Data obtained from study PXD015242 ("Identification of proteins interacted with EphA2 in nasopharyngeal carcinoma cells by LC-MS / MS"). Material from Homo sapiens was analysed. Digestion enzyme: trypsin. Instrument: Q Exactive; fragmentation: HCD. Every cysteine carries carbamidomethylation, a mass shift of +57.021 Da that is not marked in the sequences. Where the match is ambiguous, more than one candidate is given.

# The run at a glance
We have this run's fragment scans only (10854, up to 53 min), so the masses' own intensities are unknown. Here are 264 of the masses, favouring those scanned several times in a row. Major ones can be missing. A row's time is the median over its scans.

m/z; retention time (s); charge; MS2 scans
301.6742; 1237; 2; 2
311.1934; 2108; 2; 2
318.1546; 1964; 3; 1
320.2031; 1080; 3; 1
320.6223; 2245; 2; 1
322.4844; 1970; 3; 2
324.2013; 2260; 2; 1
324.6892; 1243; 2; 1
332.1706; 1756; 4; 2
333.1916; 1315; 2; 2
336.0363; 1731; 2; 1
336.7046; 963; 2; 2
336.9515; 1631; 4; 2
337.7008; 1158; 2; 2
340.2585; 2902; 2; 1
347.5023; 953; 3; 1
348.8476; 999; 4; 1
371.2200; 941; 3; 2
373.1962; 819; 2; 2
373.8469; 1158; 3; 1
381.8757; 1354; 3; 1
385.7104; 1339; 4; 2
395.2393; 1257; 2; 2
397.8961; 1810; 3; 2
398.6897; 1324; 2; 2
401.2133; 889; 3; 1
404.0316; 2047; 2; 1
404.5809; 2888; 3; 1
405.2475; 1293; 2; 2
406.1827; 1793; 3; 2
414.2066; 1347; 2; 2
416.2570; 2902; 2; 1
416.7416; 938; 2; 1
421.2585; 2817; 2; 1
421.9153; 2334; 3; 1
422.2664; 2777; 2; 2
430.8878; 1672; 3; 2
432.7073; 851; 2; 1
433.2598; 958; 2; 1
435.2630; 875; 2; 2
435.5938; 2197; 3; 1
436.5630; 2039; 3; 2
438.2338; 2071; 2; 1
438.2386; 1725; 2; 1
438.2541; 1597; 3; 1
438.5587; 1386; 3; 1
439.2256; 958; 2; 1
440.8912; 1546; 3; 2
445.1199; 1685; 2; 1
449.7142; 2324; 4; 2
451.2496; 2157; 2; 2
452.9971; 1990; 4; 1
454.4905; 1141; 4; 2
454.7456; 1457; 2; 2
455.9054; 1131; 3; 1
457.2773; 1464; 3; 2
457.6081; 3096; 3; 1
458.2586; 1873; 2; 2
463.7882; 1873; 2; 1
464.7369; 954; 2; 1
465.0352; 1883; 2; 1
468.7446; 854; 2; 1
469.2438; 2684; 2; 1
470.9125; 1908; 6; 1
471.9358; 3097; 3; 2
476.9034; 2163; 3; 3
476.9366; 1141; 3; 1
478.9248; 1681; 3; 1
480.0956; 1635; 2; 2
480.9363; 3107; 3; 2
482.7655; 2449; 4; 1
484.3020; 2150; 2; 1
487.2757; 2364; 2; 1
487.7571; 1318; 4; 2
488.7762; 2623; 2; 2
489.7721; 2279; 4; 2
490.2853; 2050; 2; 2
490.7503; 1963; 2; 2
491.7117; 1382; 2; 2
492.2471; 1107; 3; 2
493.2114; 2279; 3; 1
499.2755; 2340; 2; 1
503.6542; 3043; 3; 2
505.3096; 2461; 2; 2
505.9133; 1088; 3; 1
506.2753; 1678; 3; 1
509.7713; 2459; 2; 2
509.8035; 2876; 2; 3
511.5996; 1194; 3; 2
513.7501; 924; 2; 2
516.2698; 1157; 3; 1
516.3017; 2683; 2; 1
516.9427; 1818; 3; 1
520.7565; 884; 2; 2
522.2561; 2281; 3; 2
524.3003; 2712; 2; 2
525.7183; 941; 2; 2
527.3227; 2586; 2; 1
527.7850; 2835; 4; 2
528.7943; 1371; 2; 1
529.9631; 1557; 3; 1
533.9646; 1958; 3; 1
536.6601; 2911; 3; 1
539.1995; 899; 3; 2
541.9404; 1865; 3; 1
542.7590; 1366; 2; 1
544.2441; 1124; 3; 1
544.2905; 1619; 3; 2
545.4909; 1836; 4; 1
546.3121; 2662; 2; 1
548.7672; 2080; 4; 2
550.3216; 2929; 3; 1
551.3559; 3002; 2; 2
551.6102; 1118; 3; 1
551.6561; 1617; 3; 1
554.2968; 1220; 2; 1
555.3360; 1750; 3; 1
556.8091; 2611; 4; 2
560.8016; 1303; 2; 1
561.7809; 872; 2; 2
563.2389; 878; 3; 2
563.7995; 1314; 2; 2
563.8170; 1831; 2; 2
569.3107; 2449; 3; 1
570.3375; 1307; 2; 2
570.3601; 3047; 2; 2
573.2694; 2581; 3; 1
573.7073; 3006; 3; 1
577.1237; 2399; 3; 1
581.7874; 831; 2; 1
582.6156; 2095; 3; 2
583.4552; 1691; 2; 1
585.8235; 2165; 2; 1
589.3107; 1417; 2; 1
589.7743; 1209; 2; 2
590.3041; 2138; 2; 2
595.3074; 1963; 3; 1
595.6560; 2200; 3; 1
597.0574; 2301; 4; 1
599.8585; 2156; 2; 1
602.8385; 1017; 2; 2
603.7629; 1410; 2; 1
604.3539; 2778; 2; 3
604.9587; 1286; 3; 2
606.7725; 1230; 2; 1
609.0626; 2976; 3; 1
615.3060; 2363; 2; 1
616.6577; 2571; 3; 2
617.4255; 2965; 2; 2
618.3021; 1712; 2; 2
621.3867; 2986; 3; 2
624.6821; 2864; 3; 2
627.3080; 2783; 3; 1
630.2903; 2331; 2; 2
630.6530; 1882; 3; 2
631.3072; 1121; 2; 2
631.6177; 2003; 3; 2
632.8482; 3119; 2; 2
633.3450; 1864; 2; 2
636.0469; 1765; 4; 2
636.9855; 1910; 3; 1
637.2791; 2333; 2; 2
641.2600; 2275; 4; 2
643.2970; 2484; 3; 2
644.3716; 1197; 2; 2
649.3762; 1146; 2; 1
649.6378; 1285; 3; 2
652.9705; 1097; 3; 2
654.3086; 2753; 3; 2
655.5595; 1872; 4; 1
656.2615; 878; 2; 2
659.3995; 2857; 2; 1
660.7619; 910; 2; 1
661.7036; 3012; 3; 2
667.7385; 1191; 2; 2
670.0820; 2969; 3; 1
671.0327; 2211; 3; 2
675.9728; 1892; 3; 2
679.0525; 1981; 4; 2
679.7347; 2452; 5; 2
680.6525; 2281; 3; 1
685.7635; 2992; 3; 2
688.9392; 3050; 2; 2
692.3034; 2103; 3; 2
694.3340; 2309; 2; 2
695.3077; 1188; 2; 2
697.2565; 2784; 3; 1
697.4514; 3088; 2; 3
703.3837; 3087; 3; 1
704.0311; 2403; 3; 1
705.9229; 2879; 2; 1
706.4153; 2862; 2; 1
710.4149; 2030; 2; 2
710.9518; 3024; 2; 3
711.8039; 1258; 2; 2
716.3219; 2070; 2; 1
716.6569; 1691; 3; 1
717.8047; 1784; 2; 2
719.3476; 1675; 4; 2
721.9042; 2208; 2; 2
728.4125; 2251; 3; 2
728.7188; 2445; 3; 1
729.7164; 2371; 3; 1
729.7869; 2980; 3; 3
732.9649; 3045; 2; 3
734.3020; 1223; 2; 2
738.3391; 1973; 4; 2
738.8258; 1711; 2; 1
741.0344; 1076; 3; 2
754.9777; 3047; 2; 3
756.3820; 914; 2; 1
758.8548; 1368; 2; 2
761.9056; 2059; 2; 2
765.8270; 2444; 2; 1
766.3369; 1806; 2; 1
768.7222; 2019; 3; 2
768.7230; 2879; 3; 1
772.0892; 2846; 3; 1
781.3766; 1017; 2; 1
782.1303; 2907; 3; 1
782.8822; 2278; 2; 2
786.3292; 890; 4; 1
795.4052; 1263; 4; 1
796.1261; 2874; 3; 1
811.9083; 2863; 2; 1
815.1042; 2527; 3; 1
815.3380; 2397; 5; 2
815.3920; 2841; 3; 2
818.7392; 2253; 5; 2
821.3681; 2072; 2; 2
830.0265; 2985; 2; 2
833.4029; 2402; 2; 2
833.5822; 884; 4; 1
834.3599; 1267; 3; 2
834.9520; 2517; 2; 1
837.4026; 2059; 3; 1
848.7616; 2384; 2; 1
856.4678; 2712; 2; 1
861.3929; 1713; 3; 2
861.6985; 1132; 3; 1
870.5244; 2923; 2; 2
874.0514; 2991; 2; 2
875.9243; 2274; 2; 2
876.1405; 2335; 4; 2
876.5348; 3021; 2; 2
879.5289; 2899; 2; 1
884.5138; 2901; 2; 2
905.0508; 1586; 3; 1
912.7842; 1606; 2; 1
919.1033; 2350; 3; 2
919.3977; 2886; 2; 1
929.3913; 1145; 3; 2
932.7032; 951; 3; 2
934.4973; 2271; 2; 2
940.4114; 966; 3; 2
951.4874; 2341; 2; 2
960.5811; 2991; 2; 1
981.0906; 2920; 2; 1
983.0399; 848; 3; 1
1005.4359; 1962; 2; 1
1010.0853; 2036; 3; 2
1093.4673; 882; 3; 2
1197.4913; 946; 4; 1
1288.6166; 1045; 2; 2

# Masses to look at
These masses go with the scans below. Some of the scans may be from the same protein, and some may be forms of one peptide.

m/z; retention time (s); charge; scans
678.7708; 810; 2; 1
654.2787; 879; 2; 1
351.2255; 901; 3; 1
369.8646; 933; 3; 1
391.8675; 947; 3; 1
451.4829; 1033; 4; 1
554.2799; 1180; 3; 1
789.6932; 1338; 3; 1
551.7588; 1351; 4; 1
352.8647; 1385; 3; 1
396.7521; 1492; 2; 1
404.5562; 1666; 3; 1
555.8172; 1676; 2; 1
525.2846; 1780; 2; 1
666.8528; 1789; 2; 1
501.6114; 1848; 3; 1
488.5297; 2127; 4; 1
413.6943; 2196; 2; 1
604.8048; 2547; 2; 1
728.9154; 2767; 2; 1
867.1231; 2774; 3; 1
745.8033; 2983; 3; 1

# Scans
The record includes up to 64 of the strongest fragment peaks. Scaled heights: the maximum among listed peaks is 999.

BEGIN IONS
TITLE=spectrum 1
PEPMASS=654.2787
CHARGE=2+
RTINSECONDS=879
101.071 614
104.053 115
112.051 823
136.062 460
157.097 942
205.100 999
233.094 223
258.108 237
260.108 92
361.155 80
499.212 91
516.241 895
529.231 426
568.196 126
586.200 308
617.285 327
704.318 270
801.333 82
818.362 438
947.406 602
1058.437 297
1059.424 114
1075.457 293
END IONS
Peak labels:
101.07: imm Q
104.05: imm M
205.10: a2
233.09: b2
258.11: int(QE)
260.11: int(MQ)
361.16: b3
499.21: y4-NH3
516.24: y4
529.23: y9-H2O^2
617.29: y5
704.32: y6
801.33: y7-NH3
818.36: y7
947.41: y8
1058.44: y9-NH3
1075.46: y9
Matches: {"TMQENSTPRED": "almost certain"}

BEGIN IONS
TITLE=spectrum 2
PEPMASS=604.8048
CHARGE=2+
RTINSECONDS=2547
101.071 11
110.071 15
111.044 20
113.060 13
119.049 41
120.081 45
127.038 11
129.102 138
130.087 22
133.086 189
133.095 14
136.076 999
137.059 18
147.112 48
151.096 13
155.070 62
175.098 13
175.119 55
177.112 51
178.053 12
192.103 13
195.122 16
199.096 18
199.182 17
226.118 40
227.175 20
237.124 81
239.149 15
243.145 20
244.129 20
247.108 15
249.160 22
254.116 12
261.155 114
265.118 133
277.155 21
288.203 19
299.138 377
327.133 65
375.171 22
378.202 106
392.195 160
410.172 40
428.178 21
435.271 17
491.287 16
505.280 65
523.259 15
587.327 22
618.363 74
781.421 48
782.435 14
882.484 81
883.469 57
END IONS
Peak labels:
129.10: y1-H2O
130.09: y1-NH3
136.08: imm Y
147.11: y1
199.18: int(LI-CO)
227.18: int(LI)
237.12: int(YT-CO)
243.15: y2-H2O
244.13: y2-NH3
247.11: int(YT-H2O)
249.16: int(YL-CO)
261.16: y2
265.12: int(YT)
277.16: int(YL)
299.14: a2
327.13: b2
375.17: y3-NH3
378.20: int(TYL)
392.20: y3
410.17: b3-H2O
428.18: b3
491.29: int(TYLI)
505.28: y4
618.36: y5
781.42: y6
Matches: {"YYTYLIMNK": "almost certain"}

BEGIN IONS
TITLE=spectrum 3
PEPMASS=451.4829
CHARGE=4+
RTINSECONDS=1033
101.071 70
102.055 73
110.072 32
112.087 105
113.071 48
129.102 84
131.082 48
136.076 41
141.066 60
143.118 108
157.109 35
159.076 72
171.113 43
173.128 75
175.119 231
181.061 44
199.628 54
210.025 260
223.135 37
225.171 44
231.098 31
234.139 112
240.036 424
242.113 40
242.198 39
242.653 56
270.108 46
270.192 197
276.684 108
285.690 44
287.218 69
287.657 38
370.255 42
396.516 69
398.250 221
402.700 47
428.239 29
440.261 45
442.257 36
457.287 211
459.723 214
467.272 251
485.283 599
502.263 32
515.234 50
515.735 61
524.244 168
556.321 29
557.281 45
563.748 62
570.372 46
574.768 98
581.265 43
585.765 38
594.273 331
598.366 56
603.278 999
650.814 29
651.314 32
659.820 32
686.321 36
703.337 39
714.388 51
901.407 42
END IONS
Peak labels:
101.07: imm Q
102.06: imm E
112.09: imm R-NH3
131.08: int(GT-CO)
141.07: int(GT-H2O)
143.12: int(IG-CO)
157.11: y1-H2O
159.08: int(GT)
171.11: int(IG)
175.12: y1
199.63: b3^2
223.14: y3^2
231.10: int(TE)
234.14: b4-H2O^2
242.20: a2
270.19: b2
287.66: y4^2
370.26: a3
398.25: b3
402.70: y6^2
428.24: y3-NH3
457.29: a4
459.72: y7^2
467.27: b4-H2O
485.28: b4
515.23: y8-H2O^2
515.74: y8-NH3^2
524.24: y8^2
557.28: y4-NH3
570.37: a5
574.77: y9^2
594.27: y10-H2O^2
598.37: b5
603.28: y10^2
650.81: y11-H2O^2
651.31: y11-H2O^2 iso1
659.82: y11^2
686.32: y5-NH3
901.41: y7-NH3
Matches: {"RLQSIGTENTEENRR": "almost certain"}

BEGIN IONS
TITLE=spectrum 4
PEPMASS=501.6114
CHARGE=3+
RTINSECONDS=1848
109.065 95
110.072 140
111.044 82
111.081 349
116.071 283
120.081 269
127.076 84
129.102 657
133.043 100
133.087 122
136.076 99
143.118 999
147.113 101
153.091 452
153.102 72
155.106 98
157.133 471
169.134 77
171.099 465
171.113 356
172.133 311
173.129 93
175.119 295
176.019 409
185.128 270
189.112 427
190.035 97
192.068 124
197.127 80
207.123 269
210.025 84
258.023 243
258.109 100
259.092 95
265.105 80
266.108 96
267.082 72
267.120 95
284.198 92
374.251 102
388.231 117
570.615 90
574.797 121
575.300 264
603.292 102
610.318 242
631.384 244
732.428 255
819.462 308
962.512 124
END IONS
Peak labels:
143.12: a2
153.10: b2-H2O
171.11: b2
175.12: y1
258.11: int(AAD)
284.20: b3
374.25: y3
574.80: y11^2
610.32: y12^2
631.38: y6
732.43: y7
819.46: y8
962.51: y9
Matches: {"GILAADE[Methyl]STGSIAKR": "more likely than not", "GILAAD[Methyl]ESTGSIAKR": "less likely"}
Localization is not certain.

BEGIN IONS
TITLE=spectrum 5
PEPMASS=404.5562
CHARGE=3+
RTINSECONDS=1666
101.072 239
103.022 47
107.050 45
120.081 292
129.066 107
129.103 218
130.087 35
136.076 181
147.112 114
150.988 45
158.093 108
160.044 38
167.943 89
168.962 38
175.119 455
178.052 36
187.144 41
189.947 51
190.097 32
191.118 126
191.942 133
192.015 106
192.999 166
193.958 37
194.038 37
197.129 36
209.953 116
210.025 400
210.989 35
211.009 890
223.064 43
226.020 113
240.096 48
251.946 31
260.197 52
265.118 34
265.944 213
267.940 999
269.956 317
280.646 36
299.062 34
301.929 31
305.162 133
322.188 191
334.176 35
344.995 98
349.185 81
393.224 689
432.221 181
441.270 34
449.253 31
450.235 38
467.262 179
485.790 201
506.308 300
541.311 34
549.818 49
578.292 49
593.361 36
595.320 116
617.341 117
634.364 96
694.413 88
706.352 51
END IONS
Peak labels:
101.07: imm Q
120.08: imm F
136.08: imm Y
158.09: y1-NH3
175.12: y1
280.65: b5-H2O^2
305.16: y2-NH3
322.19: y2
349.19: b3
393.22: y3
432.22: b4-H2O
450.24: b4
506.31: y4
578.29: b5
617.34: y5-NH3
634.36: y5
706.35: b6
Matches: {"KGYTQQLAFR": "almost certain"}

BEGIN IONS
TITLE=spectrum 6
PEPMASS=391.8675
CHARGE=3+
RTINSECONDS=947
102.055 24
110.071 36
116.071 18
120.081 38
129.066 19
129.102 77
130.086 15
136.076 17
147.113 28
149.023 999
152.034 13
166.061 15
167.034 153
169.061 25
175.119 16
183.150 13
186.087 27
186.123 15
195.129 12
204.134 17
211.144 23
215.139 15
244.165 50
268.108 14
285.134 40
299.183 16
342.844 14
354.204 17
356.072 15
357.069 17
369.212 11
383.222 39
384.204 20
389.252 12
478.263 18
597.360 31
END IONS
Peak labels:
102.06: imm E
110.07: imm H
120.08: imm F
129.10: y1-H2O
130.09: y1-NH3
147.11: y1
186.12: y2-H2O
195.13: y4^2
204.13: y2
285.13: b2
342.84: y9^3
384.20: b3
389.25: y4
Matches: {"FHVE[Methyl]EEGKGK": "less likely", "FHVEEE[Methyl]GKGK": "less likely", "FHVEE[Methyl]EGKGK": "less likely"}
Localization is not certain.

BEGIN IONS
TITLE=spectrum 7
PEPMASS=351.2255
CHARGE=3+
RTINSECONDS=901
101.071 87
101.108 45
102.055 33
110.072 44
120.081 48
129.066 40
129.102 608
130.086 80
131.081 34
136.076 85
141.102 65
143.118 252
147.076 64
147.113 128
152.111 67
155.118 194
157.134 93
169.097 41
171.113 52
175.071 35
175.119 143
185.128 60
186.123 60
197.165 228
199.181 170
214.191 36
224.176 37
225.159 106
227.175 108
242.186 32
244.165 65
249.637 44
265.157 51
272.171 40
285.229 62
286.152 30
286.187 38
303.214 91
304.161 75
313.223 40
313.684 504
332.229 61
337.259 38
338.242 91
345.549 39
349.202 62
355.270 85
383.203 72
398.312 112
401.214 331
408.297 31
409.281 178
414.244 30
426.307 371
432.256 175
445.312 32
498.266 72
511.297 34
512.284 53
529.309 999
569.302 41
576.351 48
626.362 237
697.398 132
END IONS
Peak labels:
101.11: a1
110.07: imm H
129.10: y1-H2O
130.09: y1-NH3
147.11: y1
214.19: a2
224.18: b2-H2O
225.16: b2-NH3
242.19: b2
337.26: b3-H2O
338.24: b3-NH3
345.55: parent-NH3^3
349.20: y6^2
355.27: b3
697.40: y6
Matches: {"KLLN[Deamidated]KHGIK": "less likely"}

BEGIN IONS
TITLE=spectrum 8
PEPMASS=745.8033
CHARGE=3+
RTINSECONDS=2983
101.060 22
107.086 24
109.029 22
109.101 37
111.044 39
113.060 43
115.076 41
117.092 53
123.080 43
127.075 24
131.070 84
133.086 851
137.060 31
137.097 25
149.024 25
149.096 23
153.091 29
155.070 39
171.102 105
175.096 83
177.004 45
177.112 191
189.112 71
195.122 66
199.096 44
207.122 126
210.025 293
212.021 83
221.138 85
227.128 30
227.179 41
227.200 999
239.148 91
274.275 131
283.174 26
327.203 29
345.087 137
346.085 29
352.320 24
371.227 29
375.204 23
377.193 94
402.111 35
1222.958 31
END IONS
Peak labels: none
Matches: no reliable match

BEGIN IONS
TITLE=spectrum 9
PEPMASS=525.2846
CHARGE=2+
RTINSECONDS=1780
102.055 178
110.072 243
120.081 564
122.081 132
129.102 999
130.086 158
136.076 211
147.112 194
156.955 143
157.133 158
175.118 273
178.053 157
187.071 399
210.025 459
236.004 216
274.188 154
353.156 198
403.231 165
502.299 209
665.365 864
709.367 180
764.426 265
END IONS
Peak labels:
102.06: a1
136.08: imm Y
175.12: y1
187.07: b2
274.19: y2
403.23: y3
502.30: y4
665.37: y5
764.43: y6
Matches: {"EGVVYVEVR": "almost certain"}

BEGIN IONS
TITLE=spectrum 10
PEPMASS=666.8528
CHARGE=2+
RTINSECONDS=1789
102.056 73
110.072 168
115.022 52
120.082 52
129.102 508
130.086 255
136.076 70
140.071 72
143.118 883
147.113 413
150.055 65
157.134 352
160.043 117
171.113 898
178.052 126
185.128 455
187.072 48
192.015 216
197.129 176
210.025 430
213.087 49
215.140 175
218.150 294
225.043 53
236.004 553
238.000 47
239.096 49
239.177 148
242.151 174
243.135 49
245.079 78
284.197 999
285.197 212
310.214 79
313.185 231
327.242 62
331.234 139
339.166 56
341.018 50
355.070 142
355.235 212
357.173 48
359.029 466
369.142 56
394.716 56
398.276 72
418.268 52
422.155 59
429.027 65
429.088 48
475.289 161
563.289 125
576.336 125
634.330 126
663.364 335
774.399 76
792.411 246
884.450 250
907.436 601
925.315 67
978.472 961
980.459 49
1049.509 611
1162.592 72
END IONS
Peak labels:
102.06: imm E
129.10: y1-H2O
130.09: y1-NH3
143.12: a2
147.11: y1
157.13: int(LA-CO)
171.11: b2
185.13: int(LA)
187.07: int(AD)
218.15: y2
245.08: int(DE)
284.20: b3
327.24: a4
331.23: y3
355.24: b4
418.27: y4
475.29: y5
576.34: y6
663.36: y7
774.40: y8-H2O
792.41: y8
907.44: y9
978.47: y10
1049.51: y11
1162.59: y12
Matches: {"GILAADESTGSIAK": "almost certain"}

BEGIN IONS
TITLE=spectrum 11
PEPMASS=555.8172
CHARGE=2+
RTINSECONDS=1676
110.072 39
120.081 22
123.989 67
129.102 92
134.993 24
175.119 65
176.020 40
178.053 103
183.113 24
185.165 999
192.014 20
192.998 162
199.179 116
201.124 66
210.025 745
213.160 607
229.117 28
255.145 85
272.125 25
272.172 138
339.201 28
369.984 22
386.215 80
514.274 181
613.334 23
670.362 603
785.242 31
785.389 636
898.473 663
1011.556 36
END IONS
Peak labels:
175.12: y1
185.17: a2
201.12: int(LD-CO)
213.16: b2
229.12: int(LD)
255.15: y2-NH3
272.13: int(DGV)
272.17: y2
386.22: y3
514.27: y4
670.36: y6
785.39: y7
898.47: y8
1011.56: y9
Matches: {"VLLDGVQNPR": "almost certain"}

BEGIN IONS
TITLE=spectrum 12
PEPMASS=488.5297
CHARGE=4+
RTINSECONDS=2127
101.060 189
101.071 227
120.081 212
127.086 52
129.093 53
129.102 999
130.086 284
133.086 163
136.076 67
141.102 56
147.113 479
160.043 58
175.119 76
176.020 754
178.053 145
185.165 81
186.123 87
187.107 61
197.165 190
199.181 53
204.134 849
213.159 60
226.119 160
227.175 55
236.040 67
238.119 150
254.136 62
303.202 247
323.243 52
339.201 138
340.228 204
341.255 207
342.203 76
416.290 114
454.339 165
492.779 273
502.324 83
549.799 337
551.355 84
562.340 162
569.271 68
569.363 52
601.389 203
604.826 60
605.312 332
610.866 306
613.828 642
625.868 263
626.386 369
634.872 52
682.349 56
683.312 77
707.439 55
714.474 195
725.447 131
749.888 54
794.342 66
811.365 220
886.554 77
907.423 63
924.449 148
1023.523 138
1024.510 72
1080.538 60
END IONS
Peak labels:
101.07: imm Q
129.10: y1-H2O
130.09: y1-NH3
147.11: y1
185.17: int(VL-CO)
186.12: y2-H2O
187.11: y2-NH3
199.18: int(LL-CO)
204.13: y2
213.16: int(VL)
227.18: int(LL)
303.20: y3
323.24: b3-H2O
341.26: b3
342.20: int(LLD)
416.29: y4
454.34: b4
492.78: y9^2
549.80: y10^2
551.36: b5-H2O
569.27: int(PRAED)
569.36: b5
604.83: y11-H2O^2
605.31: y11-NH3^2
613.83: y11^2
626.39: b6
682.35: int(PRAEDL)
707.44: b7-H2O
Matches: {"KVLLDGVQNPRAEDLVGK": "almost certain"}

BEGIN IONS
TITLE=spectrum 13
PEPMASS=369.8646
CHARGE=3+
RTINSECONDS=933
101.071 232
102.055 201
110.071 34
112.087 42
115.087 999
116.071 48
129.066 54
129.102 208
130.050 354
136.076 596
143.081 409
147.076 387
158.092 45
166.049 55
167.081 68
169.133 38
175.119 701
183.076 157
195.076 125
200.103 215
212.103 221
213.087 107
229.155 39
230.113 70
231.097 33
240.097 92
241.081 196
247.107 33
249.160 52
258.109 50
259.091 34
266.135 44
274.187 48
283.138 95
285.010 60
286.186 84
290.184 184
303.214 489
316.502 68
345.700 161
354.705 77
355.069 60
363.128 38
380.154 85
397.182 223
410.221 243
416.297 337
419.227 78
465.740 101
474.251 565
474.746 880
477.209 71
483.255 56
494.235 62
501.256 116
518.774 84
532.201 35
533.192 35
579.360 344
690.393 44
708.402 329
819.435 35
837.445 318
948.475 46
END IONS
Peak labels: none
Matches: none found

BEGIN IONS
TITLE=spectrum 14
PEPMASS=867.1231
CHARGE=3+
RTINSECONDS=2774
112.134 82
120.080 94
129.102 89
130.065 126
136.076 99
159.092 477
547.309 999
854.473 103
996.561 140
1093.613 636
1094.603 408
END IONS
Peak labels:
136.08: imm Y
159.09: imm W
547.31: y10^2
996.56: y9
1093.61: y10
Matches: {"KNVSINTVTYEWAPPVQNQALAR": "about even"}

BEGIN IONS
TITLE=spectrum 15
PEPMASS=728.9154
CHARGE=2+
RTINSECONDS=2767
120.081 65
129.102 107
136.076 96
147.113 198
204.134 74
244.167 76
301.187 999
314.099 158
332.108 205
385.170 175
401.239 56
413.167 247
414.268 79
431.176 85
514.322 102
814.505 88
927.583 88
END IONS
Peak labels: none
Matches: none found

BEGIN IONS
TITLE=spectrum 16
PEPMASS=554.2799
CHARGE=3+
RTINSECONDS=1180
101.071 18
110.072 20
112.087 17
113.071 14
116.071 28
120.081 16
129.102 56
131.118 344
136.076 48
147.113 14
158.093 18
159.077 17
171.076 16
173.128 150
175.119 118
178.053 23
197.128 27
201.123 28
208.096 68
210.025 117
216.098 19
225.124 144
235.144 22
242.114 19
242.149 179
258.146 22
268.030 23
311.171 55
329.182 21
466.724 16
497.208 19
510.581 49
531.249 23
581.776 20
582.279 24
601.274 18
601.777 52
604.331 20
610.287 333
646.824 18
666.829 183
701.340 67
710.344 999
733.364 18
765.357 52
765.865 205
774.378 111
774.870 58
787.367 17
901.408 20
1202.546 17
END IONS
Peak labels:
101.07: imm Q
112.09: imm R-NH3
158.09: y1-NH3
159.08: int(GT)
173.13: int(SI-CO)
175.12: y1
201.12: int(SI)
216.10: int(QS)
225.12: b2-NH3
242.15: b2
258.15: int(SIG)
311.17: b3-H2O
329.18: b3
531.25: y8^2
581.78: y9^2
582.28: y9^2 iso1
601.78: y10-NH3^2
610.29: y10^2
666.83: y11^2
701.34: y12-H2O^2
710.34: y12^2
765.87: y13-NH3^2
774.38: y13^2
787.37: y6-NH3
901.41: y7-NH3
1202.55: y10-NH3
Matches: {"LQSIGTE[Methyl]NTEENRR": "more likely than not", "LQSIGTENTE[Methyl]ENRR": "less likely", "LQSIGTENTEE[Methyl]NRR": "less likely"}
Localization is not certain.

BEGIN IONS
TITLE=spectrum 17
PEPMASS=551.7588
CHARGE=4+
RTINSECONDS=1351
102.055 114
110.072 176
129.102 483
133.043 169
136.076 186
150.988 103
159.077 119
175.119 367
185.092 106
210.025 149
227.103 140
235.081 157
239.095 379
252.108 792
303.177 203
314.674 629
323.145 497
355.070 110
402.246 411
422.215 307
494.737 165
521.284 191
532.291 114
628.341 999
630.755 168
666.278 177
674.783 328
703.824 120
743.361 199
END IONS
Peak labels:
102.06: imm E
110.07: imm H
133.04: imm C(cam)
175.12: y1
227.10: int(PE)
235.08: b2-NH3
252.11: b2
303.18: y2
314.67: y5^2
323.15: b3
402.25: y3
422.22: b4
521.28: b5
628.34: y5
630.76: b11-NH3^2
666.28: b12-NH3^2
674.78: b12^2
743.36: y6
Matches: {"NHAVVCQGCHNAIDPEVQR": "almost certain"}

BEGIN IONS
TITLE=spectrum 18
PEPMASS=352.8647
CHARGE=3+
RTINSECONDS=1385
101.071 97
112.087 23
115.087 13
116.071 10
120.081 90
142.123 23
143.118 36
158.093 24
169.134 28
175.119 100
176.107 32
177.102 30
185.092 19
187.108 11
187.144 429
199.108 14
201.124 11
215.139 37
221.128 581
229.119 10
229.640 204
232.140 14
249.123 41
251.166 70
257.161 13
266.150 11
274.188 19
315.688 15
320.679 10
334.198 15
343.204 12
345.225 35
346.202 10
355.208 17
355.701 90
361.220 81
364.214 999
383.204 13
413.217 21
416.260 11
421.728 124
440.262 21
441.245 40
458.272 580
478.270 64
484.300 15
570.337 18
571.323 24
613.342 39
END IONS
Peak labels:
112.09: imm R-NH3
158.09: y1-NH3
175.12: y1
187.14: a2
201.12: int(LD-CO)
215.14: b2
229.12: int(LD)
232.14: y2
251.17: y4^2
315.69: y5^2
345.23: y3
355.21: y6-H2O^2
355.70: y6-NH3^2
364.21: y6^2
383.20: int(PER)
413.22: y7-NH3^2
421.73: y7^2
478.27: y8^2
484.30: y4-NH3
613.34: y5-NH3
Matches: {"TLDPERLGR": "almost certain"}

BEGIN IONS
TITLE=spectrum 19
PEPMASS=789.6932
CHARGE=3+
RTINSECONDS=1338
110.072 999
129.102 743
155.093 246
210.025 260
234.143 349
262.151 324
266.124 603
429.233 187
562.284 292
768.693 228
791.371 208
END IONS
Peak labels:
262.15: y2
Matches: {"KDTCTQECSYFNITKVESR selected as M+1": "less likely", "KDTCTQECSYFN[Deamidated]ITKVESR": "less likely", "KDTCTQ[Deamidated]ECSYFNITKVESR": "less likely"}
Deamidation and a 13C precursor both add about 1 Da.

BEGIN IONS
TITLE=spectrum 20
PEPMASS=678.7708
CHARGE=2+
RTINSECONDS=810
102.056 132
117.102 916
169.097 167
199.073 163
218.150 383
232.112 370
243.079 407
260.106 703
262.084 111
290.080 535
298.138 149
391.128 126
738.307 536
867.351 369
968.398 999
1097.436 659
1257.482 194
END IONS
Peak labels: none
Matches: unknown

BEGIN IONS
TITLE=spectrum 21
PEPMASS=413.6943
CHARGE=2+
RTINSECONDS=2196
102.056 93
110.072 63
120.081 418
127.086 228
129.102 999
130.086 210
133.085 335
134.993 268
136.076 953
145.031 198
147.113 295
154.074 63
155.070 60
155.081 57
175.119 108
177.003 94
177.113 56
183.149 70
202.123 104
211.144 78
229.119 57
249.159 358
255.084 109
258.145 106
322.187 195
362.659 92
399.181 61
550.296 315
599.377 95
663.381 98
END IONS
Peak labels: none
Matches: unidentified

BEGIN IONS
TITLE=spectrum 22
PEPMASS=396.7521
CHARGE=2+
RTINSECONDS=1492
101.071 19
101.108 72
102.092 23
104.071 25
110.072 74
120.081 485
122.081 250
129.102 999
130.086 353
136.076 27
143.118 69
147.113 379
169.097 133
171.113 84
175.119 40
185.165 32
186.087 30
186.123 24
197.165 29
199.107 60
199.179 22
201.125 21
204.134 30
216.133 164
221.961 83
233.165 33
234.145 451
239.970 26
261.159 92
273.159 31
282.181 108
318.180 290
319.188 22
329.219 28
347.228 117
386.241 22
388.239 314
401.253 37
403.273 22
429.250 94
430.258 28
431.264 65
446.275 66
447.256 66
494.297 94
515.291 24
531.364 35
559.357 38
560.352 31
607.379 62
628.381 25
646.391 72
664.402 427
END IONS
Peak labels:
101.11: a1
120.08: imm F
129.10: y1-H2O
130.09: y1-NH3
147.11: y1
169.10: b2-NH3
186.12: b2
201.13: int(LS)
216.13: y2-H2O
233.17: int(FL-CO)
234.15: y2
261.16: int(FL)
318.18: int(GFL)
329.22: y3-H2O
347.23: y3
388.24: parent-NH3^2
429.25: b4-NH3
431.26: int(GFLL)
446.28: b4
531.36: a5
559.36: b5
607.38: y5
628.38: b6-H2O
646.39: b6
664.40: y6
Matches: {"KGFLLSK": "highly likely"}

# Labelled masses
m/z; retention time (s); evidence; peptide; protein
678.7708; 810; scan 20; unknown; -
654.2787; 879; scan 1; TMQENSTPRED; C1S
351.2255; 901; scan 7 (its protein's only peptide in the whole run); KLLN[Deamidated]KHGIK (only a guess); RSL1D1, if the peptide is right (rests on one peptide)
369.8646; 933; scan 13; unknown; -
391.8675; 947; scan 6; FHVE[Methyl]EEGKGK (only a guess); PGK1, if the peptide is right
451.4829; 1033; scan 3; RLQSIGTENTEENRR; ALDOA
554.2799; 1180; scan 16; LQSIGTE[Methyl]NTEENRR (site uncertain); ALDOA
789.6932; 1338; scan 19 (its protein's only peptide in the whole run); KDTCTQECSYFNITKVESR selected as M+1 (only a guess); ITGB1, if the peptide is right (rests on one peptide)
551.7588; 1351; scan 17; NHAVVCQGCHNAIDPEVQR; TES
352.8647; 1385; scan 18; TLDPERLGR; C3
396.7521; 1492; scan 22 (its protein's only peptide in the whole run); KGFLLSK; SYTL5 (rests on one peptide)
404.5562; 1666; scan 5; KGYTQQLAFR; C3
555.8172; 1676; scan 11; VLLDGVQNPR; C3
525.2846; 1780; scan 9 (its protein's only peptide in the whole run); EGVVYVEVR; ADA (rests on one peptide)
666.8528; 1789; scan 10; GILAADESTGSIAK; ALDOA
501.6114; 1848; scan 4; GILAADE[Methyl]STGSIAKR (site uncertain); ALDOA
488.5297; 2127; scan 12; KVLLDGVQNPRAEDLVGK; C3
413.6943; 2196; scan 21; unknown; -
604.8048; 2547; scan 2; YYTYLIMNK; C3
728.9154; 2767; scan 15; unknown; -
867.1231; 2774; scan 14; KNVSINTVTYEWAPPVQNQALAR (uncertain); TES, if the peptide is right
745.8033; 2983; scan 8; unknown; -

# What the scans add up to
- Scans 2, 5, 11, 12 and 18: 5 peptides of Complement C3 (C3, P01024). These scans cover residues 305-322, 489-497, 946-954 and 1051-1060 of its 1663 residues.
- Scans 3, 4, 10 and 16: 4 peptides of Fructose-bisphosphate aldolase A (ALDOA, P04075). These scans cover residues 29-57 of its 364 residues.